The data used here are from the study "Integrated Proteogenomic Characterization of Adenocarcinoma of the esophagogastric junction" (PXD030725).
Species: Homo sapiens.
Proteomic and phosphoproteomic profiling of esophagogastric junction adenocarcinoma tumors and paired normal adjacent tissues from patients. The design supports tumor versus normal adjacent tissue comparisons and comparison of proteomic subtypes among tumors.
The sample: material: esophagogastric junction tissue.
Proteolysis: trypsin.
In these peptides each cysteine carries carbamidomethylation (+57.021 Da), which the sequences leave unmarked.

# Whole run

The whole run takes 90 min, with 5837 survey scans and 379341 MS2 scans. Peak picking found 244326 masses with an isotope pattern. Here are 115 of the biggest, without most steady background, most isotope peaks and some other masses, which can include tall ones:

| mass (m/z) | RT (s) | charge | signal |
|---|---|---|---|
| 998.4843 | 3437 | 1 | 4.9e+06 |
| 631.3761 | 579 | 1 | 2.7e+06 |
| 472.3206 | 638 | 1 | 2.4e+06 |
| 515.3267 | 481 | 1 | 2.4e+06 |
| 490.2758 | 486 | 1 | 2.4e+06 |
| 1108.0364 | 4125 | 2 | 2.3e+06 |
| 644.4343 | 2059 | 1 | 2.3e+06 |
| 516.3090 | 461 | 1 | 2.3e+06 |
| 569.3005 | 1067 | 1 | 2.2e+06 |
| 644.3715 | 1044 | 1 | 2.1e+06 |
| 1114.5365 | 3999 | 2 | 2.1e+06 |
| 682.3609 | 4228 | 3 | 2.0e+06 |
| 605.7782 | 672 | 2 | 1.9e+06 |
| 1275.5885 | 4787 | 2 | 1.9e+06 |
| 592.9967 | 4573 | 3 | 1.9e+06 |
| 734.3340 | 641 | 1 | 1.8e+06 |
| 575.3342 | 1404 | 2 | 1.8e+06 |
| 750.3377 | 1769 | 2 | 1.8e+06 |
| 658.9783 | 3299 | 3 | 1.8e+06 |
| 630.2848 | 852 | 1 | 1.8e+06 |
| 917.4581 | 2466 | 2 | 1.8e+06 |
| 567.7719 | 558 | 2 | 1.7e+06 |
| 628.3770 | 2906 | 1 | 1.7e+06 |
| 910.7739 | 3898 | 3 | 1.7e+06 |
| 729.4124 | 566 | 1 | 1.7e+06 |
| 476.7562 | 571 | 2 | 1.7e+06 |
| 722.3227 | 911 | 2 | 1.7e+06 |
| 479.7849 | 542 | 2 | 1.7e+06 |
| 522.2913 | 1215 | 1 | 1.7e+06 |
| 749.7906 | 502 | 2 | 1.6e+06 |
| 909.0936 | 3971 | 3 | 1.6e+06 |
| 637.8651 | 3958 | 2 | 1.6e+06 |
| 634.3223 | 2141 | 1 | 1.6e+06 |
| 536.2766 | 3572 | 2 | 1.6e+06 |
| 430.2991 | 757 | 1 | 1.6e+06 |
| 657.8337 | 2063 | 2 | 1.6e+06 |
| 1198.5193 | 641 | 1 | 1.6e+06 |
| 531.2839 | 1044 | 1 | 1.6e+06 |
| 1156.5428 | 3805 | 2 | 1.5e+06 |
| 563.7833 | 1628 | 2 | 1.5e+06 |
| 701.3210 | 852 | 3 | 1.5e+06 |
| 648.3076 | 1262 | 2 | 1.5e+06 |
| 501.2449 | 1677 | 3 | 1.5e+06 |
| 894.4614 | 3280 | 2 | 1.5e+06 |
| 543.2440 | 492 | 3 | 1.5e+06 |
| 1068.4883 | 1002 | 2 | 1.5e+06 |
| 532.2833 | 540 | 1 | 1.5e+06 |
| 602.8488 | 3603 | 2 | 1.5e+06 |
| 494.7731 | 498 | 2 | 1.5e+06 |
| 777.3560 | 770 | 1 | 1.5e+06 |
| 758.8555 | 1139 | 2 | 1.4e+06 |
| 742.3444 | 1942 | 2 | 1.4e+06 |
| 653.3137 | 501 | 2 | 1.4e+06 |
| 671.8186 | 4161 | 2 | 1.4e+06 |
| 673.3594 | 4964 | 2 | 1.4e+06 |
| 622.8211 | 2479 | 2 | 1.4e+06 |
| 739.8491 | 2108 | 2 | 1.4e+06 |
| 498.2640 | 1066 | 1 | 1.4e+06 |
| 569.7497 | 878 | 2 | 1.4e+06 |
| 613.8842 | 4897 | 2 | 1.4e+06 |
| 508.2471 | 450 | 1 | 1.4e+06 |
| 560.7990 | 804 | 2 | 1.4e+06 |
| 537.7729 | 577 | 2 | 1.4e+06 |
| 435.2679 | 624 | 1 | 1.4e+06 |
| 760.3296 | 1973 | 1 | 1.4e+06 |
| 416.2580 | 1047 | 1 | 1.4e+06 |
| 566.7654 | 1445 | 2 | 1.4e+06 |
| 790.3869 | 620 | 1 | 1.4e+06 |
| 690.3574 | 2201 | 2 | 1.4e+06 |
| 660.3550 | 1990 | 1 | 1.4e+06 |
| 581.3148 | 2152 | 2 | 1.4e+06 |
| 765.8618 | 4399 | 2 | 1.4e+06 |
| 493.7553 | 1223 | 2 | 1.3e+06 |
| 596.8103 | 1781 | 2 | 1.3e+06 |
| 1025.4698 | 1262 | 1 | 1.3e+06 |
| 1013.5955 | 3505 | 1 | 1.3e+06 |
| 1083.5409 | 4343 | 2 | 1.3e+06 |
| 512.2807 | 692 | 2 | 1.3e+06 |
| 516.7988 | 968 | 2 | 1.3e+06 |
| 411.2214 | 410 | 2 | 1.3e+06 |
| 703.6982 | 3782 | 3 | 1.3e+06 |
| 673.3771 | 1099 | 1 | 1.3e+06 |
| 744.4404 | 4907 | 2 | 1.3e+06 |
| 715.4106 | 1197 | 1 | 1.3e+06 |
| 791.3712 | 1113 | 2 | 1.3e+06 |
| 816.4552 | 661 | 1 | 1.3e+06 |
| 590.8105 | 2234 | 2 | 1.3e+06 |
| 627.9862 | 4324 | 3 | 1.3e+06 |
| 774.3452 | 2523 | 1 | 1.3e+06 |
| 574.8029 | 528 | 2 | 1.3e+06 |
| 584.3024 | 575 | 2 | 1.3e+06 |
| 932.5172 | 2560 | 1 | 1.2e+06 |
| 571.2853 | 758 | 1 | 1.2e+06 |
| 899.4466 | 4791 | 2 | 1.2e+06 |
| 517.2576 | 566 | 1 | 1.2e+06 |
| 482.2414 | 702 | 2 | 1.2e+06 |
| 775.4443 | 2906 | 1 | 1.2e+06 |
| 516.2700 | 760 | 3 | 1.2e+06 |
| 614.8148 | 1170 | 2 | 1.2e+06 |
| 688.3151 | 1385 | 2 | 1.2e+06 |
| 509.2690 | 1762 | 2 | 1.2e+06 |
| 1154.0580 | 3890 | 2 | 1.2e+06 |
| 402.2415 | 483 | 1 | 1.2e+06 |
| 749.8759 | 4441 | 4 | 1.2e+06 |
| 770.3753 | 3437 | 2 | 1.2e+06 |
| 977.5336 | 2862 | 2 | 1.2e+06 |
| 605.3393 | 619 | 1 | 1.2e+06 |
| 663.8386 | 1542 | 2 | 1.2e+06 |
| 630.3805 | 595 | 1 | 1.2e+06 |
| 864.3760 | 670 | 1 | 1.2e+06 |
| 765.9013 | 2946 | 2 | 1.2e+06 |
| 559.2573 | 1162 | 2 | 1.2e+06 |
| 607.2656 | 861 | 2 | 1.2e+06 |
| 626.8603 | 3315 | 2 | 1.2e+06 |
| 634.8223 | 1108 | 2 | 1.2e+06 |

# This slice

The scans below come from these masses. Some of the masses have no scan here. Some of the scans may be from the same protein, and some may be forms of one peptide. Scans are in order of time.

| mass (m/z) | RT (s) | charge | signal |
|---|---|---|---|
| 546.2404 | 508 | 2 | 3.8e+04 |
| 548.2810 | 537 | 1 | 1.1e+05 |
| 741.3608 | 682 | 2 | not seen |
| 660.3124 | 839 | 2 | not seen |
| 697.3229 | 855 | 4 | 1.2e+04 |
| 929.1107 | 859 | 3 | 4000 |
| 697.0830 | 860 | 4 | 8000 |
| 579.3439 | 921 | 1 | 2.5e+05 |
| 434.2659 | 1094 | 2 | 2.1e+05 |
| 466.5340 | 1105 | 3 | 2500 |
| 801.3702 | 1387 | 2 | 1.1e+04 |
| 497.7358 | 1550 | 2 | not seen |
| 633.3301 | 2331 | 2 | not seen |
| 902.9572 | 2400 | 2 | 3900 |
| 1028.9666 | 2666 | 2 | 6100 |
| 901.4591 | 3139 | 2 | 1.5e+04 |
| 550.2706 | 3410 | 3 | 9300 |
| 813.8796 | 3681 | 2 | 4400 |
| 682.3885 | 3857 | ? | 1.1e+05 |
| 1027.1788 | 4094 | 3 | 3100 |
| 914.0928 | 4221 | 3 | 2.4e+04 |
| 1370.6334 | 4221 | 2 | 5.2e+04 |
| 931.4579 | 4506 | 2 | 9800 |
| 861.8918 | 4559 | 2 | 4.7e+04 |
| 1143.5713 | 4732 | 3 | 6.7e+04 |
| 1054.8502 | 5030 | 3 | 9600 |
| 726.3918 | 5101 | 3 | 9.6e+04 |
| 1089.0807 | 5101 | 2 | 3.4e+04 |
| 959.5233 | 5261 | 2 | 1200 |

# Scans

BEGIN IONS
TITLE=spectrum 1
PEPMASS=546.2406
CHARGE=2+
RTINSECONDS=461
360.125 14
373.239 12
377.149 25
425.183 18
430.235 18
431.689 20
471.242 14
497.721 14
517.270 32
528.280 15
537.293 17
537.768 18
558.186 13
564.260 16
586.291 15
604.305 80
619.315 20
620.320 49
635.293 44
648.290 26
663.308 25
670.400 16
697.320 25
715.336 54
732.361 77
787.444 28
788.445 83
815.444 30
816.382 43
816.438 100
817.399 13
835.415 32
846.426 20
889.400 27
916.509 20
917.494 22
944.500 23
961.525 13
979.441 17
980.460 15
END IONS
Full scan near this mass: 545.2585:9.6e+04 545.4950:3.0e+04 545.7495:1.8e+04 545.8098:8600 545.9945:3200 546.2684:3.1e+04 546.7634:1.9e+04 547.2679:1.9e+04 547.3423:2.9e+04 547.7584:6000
Fragment matches:
517.270,y4
604.305,y5 +S
732.361,y6 +Q
360.125,b3 +ET[Dehydrated]M[Oxidation]
586.291,y5-H2O
715.336,y6-NH3
431.689,y7-NH3^2+
558.186,b5-NH3
Match: ET[Dehydrated]M[Oxidation]QSLNDR
Chance of being right: 25%
Close rivals: E[Dehydrated]TM[Oxidation]QSLNDR, 15%
Too few site-determining ions to place the modification firmly.
From: Keratin, type I cytoskeletal 18 (KRT18, P05783) (or a close relative), if the peptide is right

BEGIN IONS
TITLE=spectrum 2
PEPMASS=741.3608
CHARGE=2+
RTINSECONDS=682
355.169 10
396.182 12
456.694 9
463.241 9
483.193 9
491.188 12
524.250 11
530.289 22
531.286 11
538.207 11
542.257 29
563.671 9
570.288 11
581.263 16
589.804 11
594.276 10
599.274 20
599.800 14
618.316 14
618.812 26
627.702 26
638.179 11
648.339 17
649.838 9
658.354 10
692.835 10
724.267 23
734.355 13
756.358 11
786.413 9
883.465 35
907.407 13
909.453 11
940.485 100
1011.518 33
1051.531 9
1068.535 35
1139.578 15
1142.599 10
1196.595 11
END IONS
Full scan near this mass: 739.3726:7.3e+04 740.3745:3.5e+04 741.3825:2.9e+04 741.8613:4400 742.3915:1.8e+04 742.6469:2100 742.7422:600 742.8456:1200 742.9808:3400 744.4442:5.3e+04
Fragment matches:
530.289,y6
658.354,y7 +Q
786.413,y9 +GA
883.465,y10 +P
940.485,y11 +G
1011.518,y12 +A
1068.535,y13 +G
1139.578,y14 +A
570.288,y14^2+
1196.595,y15 +G
648.339,y16^2+ +V
542.257,b7
599.274,b8 +G
1051.531,y13-NH3
589.804,y15-H2O^2+
396.182,b5-H2O
524.250,b7-H2O
581.263,b8-H2O
Match: GEVGAGAGPGAQAGPSAK
Chance of being right: 99%
From: Isoform 2 of Ubiquitin carboxyl-terminal hydrolase 19 (USP19, O94966-2)

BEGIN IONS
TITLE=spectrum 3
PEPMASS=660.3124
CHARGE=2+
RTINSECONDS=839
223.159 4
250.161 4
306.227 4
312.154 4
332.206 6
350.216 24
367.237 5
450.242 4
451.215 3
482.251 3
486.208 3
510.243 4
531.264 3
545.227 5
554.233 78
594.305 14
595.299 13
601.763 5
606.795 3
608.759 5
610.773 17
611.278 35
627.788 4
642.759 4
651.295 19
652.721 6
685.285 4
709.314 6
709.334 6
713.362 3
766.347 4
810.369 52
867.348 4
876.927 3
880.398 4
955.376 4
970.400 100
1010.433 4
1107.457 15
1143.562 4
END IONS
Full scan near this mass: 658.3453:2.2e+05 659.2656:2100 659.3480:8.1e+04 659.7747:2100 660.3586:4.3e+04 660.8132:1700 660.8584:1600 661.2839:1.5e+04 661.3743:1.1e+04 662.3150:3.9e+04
Fragment matches:
450.242,y4
810.369,y8
970.400,y9 +C
1107.457,y10 +H
554.233,y10^2+
610.773,y11^2+ +L
350.216,b3 +VLH
510.243,b4 +C
545.227,y10-H2O^2+
601.763,y11-H2O^2+
332.206,b3-H2O
482.251,a4
Match: VLHCTDSGFGAR
Chance of being right: 99%
From: Large proline-rich protein BAG6 (BAG6, P46379)

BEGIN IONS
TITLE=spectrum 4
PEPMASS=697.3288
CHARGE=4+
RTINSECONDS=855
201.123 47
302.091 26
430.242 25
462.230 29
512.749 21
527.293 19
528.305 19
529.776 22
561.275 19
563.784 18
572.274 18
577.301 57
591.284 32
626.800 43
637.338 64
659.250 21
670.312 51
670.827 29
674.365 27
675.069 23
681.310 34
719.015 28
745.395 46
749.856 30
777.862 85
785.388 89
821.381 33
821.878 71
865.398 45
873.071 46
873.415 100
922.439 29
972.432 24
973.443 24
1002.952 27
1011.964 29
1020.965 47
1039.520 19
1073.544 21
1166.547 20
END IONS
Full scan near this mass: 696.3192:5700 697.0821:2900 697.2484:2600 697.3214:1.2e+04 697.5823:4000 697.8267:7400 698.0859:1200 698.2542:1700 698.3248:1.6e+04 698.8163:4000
Fragment matches:
430.242,y4
527.293,y5 +P
785.388,y9
922.439,y10 +H
591.284,y13^2+ +SAT
626.800,y14^2+ +A
670.312,y15^2+ +S
777.862,y18^2+ +GTG
821.381,y19^2+ +S
972.432,y23^2+
1020.965,y24^2+ +P
873.071,y29^3+
745.395,b7
1011.964,y24-H2O^2+
1039.520,b11-H2O
563.784,b12-H2O^2+
873.415,b20-NH3^2+
561.275,int PPQTH
821.878,y19^2+ 13C
Match: APPQTHLPSGASSGTGSASATHGGGSPPGTR with an M+1 precursor
Chance of being right: 90%
From: Large proline-rich protein BAG6 (BAG6, P46379)

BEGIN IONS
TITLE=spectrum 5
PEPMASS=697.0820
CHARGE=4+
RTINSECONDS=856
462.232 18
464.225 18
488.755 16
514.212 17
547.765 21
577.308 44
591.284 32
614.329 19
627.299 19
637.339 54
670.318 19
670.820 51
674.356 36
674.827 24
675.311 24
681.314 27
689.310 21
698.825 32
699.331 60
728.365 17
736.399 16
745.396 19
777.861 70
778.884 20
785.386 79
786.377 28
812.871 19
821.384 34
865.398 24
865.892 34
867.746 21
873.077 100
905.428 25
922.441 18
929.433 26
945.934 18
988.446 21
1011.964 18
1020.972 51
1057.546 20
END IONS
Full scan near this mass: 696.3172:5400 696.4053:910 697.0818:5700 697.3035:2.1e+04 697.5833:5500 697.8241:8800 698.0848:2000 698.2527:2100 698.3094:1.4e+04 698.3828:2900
Fragment matches:
614.329,y6
728.365,y8 +GG
785.386,y9 +G
922.441,y10 +H
547.765,y12^2+ +AT
591.284,y13^2+ +S
670.318,y15^2+ +SA
698.825,y16^2+ +G
777.861,y18^2+ +GT
821.384,y19^2+ +S
1020.972,y24^2+
873.077,y29^3+
905.428,y30^3+ +P
745.396,b7
1057.546,b11
812.871,y19-NH3^2+
1011.964,y24-H2O^2+
464.225,int PQTH
577.308,int PQTHL
674.356,int PPQTHL
Match: APPQTHLPSGASSGTGSASATHGGGSPPGTR
Chance of being right: 90%
From: Large proline-rich protein BAG6 (BAG6, P46379)

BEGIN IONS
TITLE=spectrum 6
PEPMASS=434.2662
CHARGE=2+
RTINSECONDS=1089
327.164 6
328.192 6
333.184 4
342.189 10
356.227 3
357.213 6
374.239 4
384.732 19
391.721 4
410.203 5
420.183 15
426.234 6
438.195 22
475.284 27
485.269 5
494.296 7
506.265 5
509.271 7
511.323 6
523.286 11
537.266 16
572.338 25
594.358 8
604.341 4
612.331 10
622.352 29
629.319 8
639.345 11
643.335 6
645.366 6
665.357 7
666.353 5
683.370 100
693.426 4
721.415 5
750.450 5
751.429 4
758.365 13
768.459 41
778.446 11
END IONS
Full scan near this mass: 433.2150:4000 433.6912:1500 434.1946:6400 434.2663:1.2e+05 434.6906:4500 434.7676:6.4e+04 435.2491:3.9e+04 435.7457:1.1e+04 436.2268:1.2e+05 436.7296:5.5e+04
Fragment matches: nothing assigned
Match: unidentified

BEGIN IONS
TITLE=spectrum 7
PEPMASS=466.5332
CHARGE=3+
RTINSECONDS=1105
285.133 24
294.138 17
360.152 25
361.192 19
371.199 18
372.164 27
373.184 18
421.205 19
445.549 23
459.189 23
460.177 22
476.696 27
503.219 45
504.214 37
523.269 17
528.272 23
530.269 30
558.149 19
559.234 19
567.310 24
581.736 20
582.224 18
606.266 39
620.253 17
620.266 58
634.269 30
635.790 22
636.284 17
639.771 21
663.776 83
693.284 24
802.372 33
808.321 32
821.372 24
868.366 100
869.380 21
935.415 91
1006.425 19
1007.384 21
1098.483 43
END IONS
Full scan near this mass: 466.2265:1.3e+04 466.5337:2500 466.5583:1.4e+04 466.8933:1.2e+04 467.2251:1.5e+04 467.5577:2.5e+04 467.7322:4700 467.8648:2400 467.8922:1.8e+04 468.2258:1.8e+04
Fragment matches:
606.266,y5
868.366,y7 +FD
503.219,y8^2+ +H
620.266,y10^2+ +SF
663.776,y11^2+ +S
372.164,int SFH
Match: ASSFHFDSEENK
Chance of being right: 90%
From: Transmembrane 4 L6 family member 20 (TM4SF20, Q53R12)

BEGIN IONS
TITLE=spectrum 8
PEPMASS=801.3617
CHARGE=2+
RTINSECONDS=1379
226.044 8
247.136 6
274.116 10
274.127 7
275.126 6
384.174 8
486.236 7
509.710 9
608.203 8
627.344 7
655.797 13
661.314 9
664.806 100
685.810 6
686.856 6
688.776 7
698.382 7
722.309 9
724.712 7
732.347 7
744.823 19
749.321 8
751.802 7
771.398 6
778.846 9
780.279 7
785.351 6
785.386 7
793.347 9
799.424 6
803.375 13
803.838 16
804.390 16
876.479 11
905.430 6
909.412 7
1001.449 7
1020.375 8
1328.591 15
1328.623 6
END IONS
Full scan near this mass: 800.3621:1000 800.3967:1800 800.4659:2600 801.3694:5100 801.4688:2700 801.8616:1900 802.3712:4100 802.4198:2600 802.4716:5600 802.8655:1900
Fragment matches:
661.314,y5
732.347,y6 +A
803.375,y7 +A
1328.623,y12
664.806,y12^2+
744.823,y13^2+ +C
274.127,b2 +IC
785.386,y7-H2O
655.797,y12-H2O^2+
Match: ICPGENQAAEDELR
Chance of being right: 90%
From: Mismatch repair endonuclease PMS2 (PMS2, P54278)

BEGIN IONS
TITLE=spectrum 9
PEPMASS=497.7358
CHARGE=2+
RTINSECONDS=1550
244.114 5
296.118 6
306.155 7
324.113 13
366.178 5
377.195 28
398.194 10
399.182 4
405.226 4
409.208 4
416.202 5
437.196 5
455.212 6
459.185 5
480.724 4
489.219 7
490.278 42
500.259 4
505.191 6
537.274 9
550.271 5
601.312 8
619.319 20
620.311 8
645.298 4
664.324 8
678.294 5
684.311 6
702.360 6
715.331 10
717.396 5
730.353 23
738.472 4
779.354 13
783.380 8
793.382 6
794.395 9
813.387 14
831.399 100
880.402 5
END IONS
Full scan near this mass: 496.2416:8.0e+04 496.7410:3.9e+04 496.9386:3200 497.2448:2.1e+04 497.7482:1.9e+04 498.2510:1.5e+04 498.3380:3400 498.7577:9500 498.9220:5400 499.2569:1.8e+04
Fragment matches:
306.155,y2 +MR
377.195,y3 +A
490.278,y4 +L
619.319,y5 +E
702.360,y6 +T[Dehydrated]
831.399,y7 +E
416.202,y7^2+
505.191,b4
601.312,y5-H2O
813.387,y7-H2O
489.219,parent-NH3^2+
455.212,int ET[Dehydrated]EL
Match: YET[Dehydrated]ELAMR
Chance of being right: 75%
Close rivals: YE[Dehydrated]TELAMR, 10%
Too few site-determining ions to place the modification firmly.
From: Keratin, type I cytoskeletal 18 (KRT18, P05783) (or a close relative)

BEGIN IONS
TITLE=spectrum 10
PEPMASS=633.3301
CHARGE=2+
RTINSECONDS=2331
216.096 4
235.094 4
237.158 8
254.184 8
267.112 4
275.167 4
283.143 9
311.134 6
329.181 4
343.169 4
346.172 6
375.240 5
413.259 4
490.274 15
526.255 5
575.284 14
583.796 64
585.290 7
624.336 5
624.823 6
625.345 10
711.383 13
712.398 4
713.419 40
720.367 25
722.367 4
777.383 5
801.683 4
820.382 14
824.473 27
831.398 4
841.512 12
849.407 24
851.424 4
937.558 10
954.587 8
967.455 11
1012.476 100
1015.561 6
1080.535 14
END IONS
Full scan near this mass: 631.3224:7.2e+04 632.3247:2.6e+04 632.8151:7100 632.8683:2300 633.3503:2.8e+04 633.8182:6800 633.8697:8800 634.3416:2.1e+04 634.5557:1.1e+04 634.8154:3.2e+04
Fragment matches:
490.274,y4
720.367,y6 +TE
849.407,y7 +E
1012.476,y8 +Y
254.184,b2 +[Delta:H(2)C(2)]-VK
831.398,y7-H2O
237.158,b2-NH3
624.823,parent-NH3^2+
Match: [Delta:H(2)C(2)]-VKYETELAMR
Chance of being right: 25%
From: Keratin, type I cytoskeletal 18 (KRT18, P05783) (or a close relative), if the peptide is right

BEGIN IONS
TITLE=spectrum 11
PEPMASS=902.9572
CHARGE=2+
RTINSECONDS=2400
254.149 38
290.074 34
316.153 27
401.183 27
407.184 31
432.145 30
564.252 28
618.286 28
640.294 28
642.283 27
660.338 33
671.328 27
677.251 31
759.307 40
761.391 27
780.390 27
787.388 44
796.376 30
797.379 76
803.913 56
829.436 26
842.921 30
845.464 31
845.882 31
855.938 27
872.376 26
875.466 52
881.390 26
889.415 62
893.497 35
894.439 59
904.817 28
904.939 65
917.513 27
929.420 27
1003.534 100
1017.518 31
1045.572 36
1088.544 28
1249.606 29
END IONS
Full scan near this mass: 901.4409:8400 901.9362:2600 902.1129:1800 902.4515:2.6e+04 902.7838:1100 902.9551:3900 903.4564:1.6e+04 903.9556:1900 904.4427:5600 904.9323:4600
Fragment matches:
845.464,y8
1003.534,y10 +SA
1249.606,y12 +DM
671.328,b6
889.415,b8 +MS
872.376,b8-NH3
894.439,parent-NH3^2+
Match: LVNTQDMSASQVDVAVK
Chance of being right: 90%
From: Mismatch repair endonuclease PMS2 (PMS2, P54278)

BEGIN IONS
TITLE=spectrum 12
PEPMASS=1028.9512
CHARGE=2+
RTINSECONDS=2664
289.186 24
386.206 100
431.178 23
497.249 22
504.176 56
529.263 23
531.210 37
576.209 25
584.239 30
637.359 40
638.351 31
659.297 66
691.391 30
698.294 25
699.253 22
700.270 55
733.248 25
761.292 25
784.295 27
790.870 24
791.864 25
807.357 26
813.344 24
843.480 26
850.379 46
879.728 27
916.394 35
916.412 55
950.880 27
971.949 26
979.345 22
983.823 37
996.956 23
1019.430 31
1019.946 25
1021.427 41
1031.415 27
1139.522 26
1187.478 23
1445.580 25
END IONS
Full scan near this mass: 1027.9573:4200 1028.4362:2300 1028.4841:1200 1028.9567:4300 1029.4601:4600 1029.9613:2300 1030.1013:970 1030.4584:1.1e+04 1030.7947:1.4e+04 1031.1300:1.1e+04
Fragment matches:
850.379,y14^2+
584.239,b5
699.253,b6 +D
1019.946,parent-H2O^2+
Match: PEMPEDMEQEEVNIPNR
Chance of being right: 60%
From: Isoform 2 of Methionine adenosyltransferase 2 subunit beta (MAT2B, Q9NZL9-2), if the peptide is right

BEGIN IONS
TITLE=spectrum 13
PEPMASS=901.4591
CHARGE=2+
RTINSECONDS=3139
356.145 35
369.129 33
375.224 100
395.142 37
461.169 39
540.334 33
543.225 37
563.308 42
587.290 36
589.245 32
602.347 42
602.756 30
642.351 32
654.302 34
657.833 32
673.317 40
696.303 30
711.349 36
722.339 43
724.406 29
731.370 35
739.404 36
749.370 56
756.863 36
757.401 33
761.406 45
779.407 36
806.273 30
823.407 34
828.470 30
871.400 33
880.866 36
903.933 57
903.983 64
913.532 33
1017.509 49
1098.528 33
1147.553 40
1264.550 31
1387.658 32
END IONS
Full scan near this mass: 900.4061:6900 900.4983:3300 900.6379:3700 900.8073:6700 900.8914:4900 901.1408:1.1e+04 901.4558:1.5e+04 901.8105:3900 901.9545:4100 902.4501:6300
Fragment matches:
375.224,y3 +DLK
602.347,y5 +NI
1017.509,y10
757.401,y7-NH3
657.833,y13-NH3^2+
722.339,y14-NH3^2+
654.302,b6-H2O
Match: ELVENSLDAGATNIDLK
Chance of being right: 60%
From: Mismatch repair endonuclease PMS2 (PMS2, P54278) (or a close relative), if the peptide is right

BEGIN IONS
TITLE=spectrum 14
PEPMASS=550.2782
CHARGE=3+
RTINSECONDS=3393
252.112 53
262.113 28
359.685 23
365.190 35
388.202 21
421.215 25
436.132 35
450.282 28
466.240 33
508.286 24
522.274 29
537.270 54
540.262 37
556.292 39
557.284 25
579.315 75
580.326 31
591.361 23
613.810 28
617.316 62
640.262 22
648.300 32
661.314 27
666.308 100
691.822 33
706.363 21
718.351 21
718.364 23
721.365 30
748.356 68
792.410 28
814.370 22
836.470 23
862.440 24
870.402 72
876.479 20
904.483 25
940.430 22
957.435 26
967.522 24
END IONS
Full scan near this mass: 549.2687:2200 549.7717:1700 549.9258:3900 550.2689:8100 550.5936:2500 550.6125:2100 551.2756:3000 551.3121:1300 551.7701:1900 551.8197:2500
Fragment matches:
537.270,y4
666.308,y5 +E
870.402,y7 +GF
957.435,y8 +S
466.240,b4
579.315,b5 +L
836.470,b8 +ISG
613.810,b11^2+ +FEN
648.300,y5-H2O
365.190,int LNH
Match: TLNHLISGFENFEK
Chance of being right: 99%
From: Endoribonuclease Dicer (DICER1, Q9UPY3)

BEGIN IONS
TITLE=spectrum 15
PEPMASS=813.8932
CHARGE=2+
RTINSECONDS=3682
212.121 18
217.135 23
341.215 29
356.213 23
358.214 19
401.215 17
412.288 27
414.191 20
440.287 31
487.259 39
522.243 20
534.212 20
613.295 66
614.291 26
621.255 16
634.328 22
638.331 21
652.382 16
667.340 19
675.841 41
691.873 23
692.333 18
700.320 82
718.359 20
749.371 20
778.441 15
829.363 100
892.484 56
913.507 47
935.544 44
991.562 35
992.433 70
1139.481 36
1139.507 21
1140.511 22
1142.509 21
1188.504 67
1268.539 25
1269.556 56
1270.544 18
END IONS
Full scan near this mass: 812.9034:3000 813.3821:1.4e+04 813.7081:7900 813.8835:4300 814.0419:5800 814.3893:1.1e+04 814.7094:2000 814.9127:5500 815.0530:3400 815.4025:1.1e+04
Fragment matches:
1269.556,y11
358.214,b3 +KQT
487.259,b4 +E
1140.511,b9
700.320,b6-NH3
Match: KQTETEM[Oxidation]LYGSAPR
Chance of being right: 60%
From: Protein regulator of cytokinesis 1 (PRC1, O43663), if the peptide is right
Probable co-eluting peptide: MLIEFYESPDPER, charge 2, m/z 813.38; its peaks: y3 401.215, y5 613.295, b5 634.328, y7 829.363, y8 992.433, y9 1139.507, y10 1268.539

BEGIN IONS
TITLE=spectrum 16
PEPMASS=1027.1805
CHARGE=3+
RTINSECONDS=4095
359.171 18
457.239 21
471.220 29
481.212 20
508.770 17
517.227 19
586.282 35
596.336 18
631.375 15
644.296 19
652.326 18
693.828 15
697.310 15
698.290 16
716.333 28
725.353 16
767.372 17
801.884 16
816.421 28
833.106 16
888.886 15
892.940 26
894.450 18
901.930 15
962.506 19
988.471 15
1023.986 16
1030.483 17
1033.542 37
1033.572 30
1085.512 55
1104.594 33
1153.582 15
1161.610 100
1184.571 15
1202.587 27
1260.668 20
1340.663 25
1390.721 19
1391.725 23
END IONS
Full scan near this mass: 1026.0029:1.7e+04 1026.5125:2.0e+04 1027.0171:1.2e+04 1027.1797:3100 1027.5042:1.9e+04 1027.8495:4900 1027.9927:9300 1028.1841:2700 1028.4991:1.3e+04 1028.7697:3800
Fragment matches:
631.375,y5
962.506,y8 +ETT
1033.542,y9 +A
1104.594,y10 +A
1161.610,y11 +G
1260.668,y12 +V
457.239,b4
586.282,b5 +E
1202.587,b11
508.770,y9-NH3^2+
697.310,b6-H2O
698.290,b6-NH3
1085.512,b10-H2O
1184.571,b11-H2O
Match: SQQIEESTTVVTTQSAEVGAAETTLTELR
Chance of being right: 90%
From: Keratin, type I cytoskeletal 18 (KRT18, P05783) (or a close relative)

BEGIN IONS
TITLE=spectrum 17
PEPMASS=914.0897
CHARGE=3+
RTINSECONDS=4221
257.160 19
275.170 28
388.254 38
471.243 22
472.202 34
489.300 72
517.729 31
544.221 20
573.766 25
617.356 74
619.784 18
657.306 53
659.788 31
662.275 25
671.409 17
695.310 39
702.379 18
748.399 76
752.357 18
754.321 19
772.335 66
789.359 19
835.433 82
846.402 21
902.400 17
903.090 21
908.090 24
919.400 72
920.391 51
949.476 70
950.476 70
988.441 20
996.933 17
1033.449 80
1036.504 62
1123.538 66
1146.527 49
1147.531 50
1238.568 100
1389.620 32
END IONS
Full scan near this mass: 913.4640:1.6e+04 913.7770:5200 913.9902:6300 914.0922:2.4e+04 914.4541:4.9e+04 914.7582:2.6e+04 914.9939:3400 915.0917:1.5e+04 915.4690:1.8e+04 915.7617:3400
Fragment matches:
275.170,y2 +QK
388.254,y3 +I
489.300,y4 +T
617.356,y5 +Q
748.399,y6 +M
835.433,y7 +S
949.476,y8 +N
1036.504,y9 +S
1123.538,y10 +S
1238.568,y11 +D
619.784,y11^2+
471.243,b4
657.306,b6 +GE
772.335,b7 +D
919.400,b8 +F
1033.449,b9 +N
1146.527,b10 +L
1389.620,b13 +GDA
257.160,y2-H2O
789.359,y15-NH3^2+
754.321,b7-H2O
908.090,parent-H2O^3+
950.476,y8 13C
1147.531,b10 13C
Match: LLEDGEDFNLGDALDSSNSMQTIQK
Chance of being right: 99%
From: Keratin, type I cytoskeletal 18 (KRT18, P05783) (or a close relative)

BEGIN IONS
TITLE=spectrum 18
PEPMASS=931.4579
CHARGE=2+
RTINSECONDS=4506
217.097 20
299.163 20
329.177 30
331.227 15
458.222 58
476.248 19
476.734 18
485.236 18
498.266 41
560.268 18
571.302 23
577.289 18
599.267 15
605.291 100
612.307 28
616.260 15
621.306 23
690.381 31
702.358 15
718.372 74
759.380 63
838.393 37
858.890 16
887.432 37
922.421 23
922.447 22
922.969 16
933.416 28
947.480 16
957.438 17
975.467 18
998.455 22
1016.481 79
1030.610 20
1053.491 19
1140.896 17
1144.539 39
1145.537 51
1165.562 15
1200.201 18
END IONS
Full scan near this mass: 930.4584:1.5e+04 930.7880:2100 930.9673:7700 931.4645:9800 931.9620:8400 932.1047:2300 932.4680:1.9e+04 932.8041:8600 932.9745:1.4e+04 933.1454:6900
Fragment matches:
498.266,y5
612.307,y6 +N
759.380,y7 +F
887.432,y8 +Q
1016.481,y9 +E
1144.539,y10 +Q
329.177,b3 +TNL
458.222,b4 +E
605.291,b5 +F
718.372,b6 +L
975.467,b8 +QE
998.455,y9-H2O
690.381,a6
947.480,a8
922.447,parent-H2O^2+
1145.537,y10 13C
Match: TNLEFLQEQFNSIAAH
Chance of being right: 99%
From: Large proline-rich protein BAG6 (BAG6, P46379)

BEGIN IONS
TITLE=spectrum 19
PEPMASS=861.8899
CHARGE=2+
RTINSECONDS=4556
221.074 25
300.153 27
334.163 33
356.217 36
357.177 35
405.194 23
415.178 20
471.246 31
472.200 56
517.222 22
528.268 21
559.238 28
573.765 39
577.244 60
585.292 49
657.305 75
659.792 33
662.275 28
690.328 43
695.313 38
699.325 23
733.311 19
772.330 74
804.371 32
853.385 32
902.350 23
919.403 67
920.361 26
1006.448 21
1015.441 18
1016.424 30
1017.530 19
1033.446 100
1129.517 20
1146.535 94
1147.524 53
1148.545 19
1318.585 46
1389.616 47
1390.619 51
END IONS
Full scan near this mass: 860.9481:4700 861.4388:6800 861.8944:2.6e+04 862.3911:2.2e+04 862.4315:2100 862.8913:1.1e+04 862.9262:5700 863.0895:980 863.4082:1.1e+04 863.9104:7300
Compared with scan 17, this peptide measures about 1017.48 Da lighter. Shared peaks include that scan's b4, b6, b7, b8, b9, b10 and b13.
Fragment matches:
221.074,y2 +DS
334.163,y3 +L
405.194,y4 +A
577.244,y6 +GD
690.328,y7 +L
804.371,y8 +N
356.217,b3 +LLE
471.246,b4 +D
528.268,b5 +G
657.305,b6 +E
772.330,b7 +D
919.403,b8 +F
1033.446,b9 +N
1146.535,b10 +L
1318.585,b12 +GD
1389.616,b13 +A
559.238,y6-H2O
1015.441,b9-H2O
1016.424,b9-NH3
1129.517,b10-NH3
853.385,parent-NH3^2+
300.153,int DAL
357.177,int LGDA
415.178,int LEDG
1390.619,b13 13C
Match: LLEDGEDFNLGDALDS
Chance of being right: 99%
From: Keratin, type I cytoskeletal 18 (KRT18, P05783) (or a close relative)

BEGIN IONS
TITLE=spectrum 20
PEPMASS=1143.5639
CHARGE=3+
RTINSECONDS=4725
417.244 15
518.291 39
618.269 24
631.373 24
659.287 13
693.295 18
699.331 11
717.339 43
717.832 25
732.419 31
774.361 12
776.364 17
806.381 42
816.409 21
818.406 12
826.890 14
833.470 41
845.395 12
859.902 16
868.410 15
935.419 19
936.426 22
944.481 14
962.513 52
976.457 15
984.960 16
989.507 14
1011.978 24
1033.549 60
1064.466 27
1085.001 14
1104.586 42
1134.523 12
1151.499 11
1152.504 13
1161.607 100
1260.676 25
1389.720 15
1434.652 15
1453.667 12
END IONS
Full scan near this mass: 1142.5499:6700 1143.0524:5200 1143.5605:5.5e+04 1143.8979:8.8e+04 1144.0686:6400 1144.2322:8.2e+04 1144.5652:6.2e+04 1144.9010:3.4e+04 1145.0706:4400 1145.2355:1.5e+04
Compared with scan 16, the neutral mass is about 349.15 Da heavier. Shared peaks include scan 16's y5, y8, y9, y10, y11 and y12. Moved by the same mass: that scan's b4 to 806.381 (b6 here), b5 to 935.419 (b7 here).
Fragment matches:
417.244,y3 +ELR
518.291,y4 +T
631.373,y5 +L
732.419,y6 +T
833.470,y7 +T
962.513,y8 +E
1033.549,y9 +A
1104.586,y10 +A
1161.607,y11 +G
1260.676,y12 +V
1389.720,y13 +E
693.295,b5
806.381,b6 +I
935.419,b7 +E
1064.466,b8 +E
1151.499,b9 +S
1434.652,b12-H2O
936.426,b7 13C
1152.504,b9 13C
Match: YWSQQIEESTTVVTTQSAEVGAAETTLTELR
Chance of being right: 99%
From: Keratin, type I cytoskeletal 18 (KRT18, P05783) (or a close relative)

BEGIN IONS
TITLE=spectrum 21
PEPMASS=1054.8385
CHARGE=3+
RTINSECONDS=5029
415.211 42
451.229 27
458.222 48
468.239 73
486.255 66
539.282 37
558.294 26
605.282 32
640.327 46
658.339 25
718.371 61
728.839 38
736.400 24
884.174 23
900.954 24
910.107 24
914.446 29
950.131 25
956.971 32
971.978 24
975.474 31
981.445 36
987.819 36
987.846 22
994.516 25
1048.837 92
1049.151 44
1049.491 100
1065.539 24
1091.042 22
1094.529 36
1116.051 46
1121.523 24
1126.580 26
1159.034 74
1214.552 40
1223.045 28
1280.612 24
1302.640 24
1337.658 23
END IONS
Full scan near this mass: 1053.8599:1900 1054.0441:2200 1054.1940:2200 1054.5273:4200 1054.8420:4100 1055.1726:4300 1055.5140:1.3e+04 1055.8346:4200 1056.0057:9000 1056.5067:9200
Against scan 18, this peptide measures about 1300.59 Da heavier. The peaks in common include that scan's b4, b5, b6 and b8.
Fragment matches:
728.839,y13^2+
1094.529,y20^2+
1159.034,y21^2+ +E
458.222,b4
605.282,b5 +F
718.371,b6 +L
975.474,b8 +QE
971.978,b17^2+
1214.552,y22-NH3^2+
1048.837,parent-H2O^3+
1049.151,parent-NH3^3+
1049.491,parent-NH3^3+ 13C
Match: TNLEFLQEQFNSIAAHVLHCTDSGFGAR
Chance of being right: 90%
From: Large proline-rich protein BAG6 (BAG6, P46379)

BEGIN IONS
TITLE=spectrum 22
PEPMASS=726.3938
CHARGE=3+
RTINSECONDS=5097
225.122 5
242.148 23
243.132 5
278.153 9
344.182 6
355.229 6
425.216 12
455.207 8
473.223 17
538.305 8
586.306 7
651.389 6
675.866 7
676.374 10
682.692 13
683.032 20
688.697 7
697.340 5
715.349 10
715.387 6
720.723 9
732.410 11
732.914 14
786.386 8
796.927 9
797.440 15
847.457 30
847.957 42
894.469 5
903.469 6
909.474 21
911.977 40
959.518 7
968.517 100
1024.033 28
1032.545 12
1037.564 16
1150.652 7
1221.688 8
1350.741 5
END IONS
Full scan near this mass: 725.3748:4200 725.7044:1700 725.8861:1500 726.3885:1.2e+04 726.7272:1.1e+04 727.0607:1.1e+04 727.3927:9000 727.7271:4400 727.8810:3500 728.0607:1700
Fragment matches:
278.153,y2 +MK
425.216,y3 +F
538.305,y4 +L
651.389,y5 +L
909.474,y7 +EE
1037.564,y8 +K
1150.652,y9 +L
1221.688,y10 +A
1350.741,y11 +E
675.866,y11^2+
732.410,y12^2+ +I
796.927,y13^2+ +E
847.457,y14^2+ +T
911.977,y15^2+ +E
968.517,y16^2+ +L
1032.545,y17^2+ +Q
688.697,y17^3+
242.148,b2 +LQ
355.229,b3 +L
903.469,y15-NH3^2+
959.518,y16-H2O^2+
1024.033,y17-NH3^2+
225.122,b2-NH3
697.340,b6-NH3
720.723,parent-NH3^3+
243.132,int LE
344.182,int LET
473.223,int LETE
676.374,y11^2+ 13C
732.914,y12^2+ 13C
847.957,y14^2+ 13C
Match: LQLETEIEALKEELLFMK
Chance of being right: 99%
From: Keratin, type I cytoskeletal 18 (KRT18, P05783) (or a close relative)

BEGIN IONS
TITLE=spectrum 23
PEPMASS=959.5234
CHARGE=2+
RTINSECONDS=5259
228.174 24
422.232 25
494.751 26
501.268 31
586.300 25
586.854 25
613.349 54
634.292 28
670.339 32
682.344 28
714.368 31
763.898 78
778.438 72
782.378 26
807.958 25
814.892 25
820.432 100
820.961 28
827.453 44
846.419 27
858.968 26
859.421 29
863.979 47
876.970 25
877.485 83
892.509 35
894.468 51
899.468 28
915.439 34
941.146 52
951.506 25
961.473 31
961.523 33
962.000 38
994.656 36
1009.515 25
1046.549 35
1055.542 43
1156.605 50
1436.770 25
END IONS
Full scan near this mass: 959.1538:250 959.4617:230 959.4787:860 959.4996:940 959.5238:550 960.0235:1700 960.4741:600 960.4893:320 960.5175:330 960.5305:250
Fragment matches:
778.438,y6
714.368,b6
827.453,b7 +I
763.898,b13^2+
820.432,b14^2+ +L
876.970,b15^2+ +L
894.468,y15-NH3^2+
1009.515,b9-H2O
Match: LQLETEIEALKEELLF
Chance of being right: 45%
From: Keratin, type I cytoskeletal 18 (KRT18, P05783) (or a close relative), if the peptide is right

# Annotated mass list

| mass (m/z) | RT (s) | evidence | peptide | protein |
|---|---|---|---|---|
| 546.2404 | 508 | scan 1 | ET[Dehydrated]M[Oxidation]QSLNDR (only a guess) | KRT18 (or a close relative), if the peptide is right |
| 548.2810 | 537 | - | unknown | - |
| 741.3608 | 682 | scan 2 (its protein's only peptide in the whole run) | GEVGAGAGPGAQAGPSAK | USP19 (rests on one peptide) |
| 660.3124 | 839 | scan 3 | VLHCTDSGFGAR | BAG6 |
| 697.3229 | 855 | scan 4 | APPQTHLPSGASSGTGSASATHGGGSPPGTR with an M+1 precursor | BAG6 |
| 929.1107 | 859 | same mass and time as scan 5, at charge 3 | APPQTHLPSGASSGTGSASATHGGGSPPGTR | BAG6 |
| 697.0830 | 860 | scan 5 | APPQTHLPSGASSGTGSASATHGGGSPPGTR | BAG6 |
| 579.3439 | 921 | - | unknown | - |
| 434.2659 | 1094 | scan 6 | unknown | - |
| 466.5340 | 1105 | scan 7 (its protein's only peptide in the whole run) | ASSFHFDSEENK | TM4SF20 (rests on one peptide) |
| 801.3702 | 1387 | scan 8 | ICPGENQAAEDELR | PMS2 |
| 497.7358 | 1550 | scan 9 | YET[Dehydrated]ELAMR (site uncertain) | KRT18 (or a close relative) |
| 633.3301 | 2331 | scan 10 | [Delta:H(2)C(2)]-VKYETELAMR (only a guess) | KRT18 (or a close relative), if the peptide is right |
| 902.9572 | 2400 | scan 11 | LVNTQDMSASQVDVAVK | PMS2 |
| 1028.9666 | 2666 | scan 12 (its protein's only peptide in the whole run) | PEMPEDMEQEEVNIPNR (uncertain) | MAT2B, if the peptide is right (rests on one peptide) |
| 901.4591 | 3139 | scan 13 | ELVENSLDAGATNIDLK (uncertain) | PMS2 (or a close relative), if the peptide is right |
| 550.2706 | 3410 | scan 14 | TLNHLISGFENFEK | DICER1 |
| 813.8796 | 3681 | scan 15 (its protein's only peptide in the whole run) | KQTETEM[Oxidation]LYGSAPR (uncertain) | PRC1, if the peptide is right (rests on one peptide) |
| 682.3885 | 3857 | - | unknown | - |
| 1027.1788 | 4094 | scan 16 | SQQIEESTTVVTTQSAEVGAAETTLTELR | KRT18 (or a close relative) |
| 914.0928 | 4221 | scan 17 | LLEDGEDFNLGDALDSSNSMQTIQK | KRT18 (or a close relative) |
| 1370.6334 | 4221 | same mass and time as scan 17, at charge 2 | LLEDGEDFNLGDALDSSNSMQTIQK | KRT18 (or a close relative) |
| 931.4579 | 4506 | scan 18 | TNLEFLQEQFNSIAAH | BAG6 |
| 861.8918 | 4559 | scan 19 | LLEDGEDFNLGDALDS | KRT18 (or a close relative) |
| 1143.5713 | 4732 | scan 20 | YWSQQIEESTTVVTTQSAEVGAAETTLTELR | KRT18 (or a close relative) |
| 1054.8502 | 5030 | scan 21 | TNLEFLQEQFNSIAAHVLHCTDSGFGAR | BAG6 |
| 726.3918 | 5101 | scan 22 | LQLETEIEALKEELLFMK | KRT18 (or a close relative) |
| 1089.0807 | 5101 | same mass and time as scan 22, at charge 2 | LQLETEIEALKEELLFMK | KRT18 (or a close relative) |
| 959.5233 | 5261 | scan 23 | LQLETEIEALKEELLF (only a guess) | KRT18 (or a close relative), if the peptide is right |

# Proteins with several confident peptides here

- Scans 3, 4, 5, 18 and 21: 4 peptides of Large proline-rich protein BAG6 (BAG6, P46379). These scans cover residues 88-118 and 837-864 of its 1132 residues.
- Scans 8 and 11: 2 peptides of Mismatch repair endonuclease PMS2 (PMS2, P54278). These scans cover residues 594-610 and 652-665 of its 862 residues. Scan 13 may belong here too.
- Scans 9, 16, 17, 19, 20 and 22: 6 peptides of Keratin, type I cytoskeletal 18 (KRT18, P05783). These scans cover residues 168-175, 197-214, 270-300 and 383-407 of its 430 residues. Scans 1, 10 and 23 may belong here too.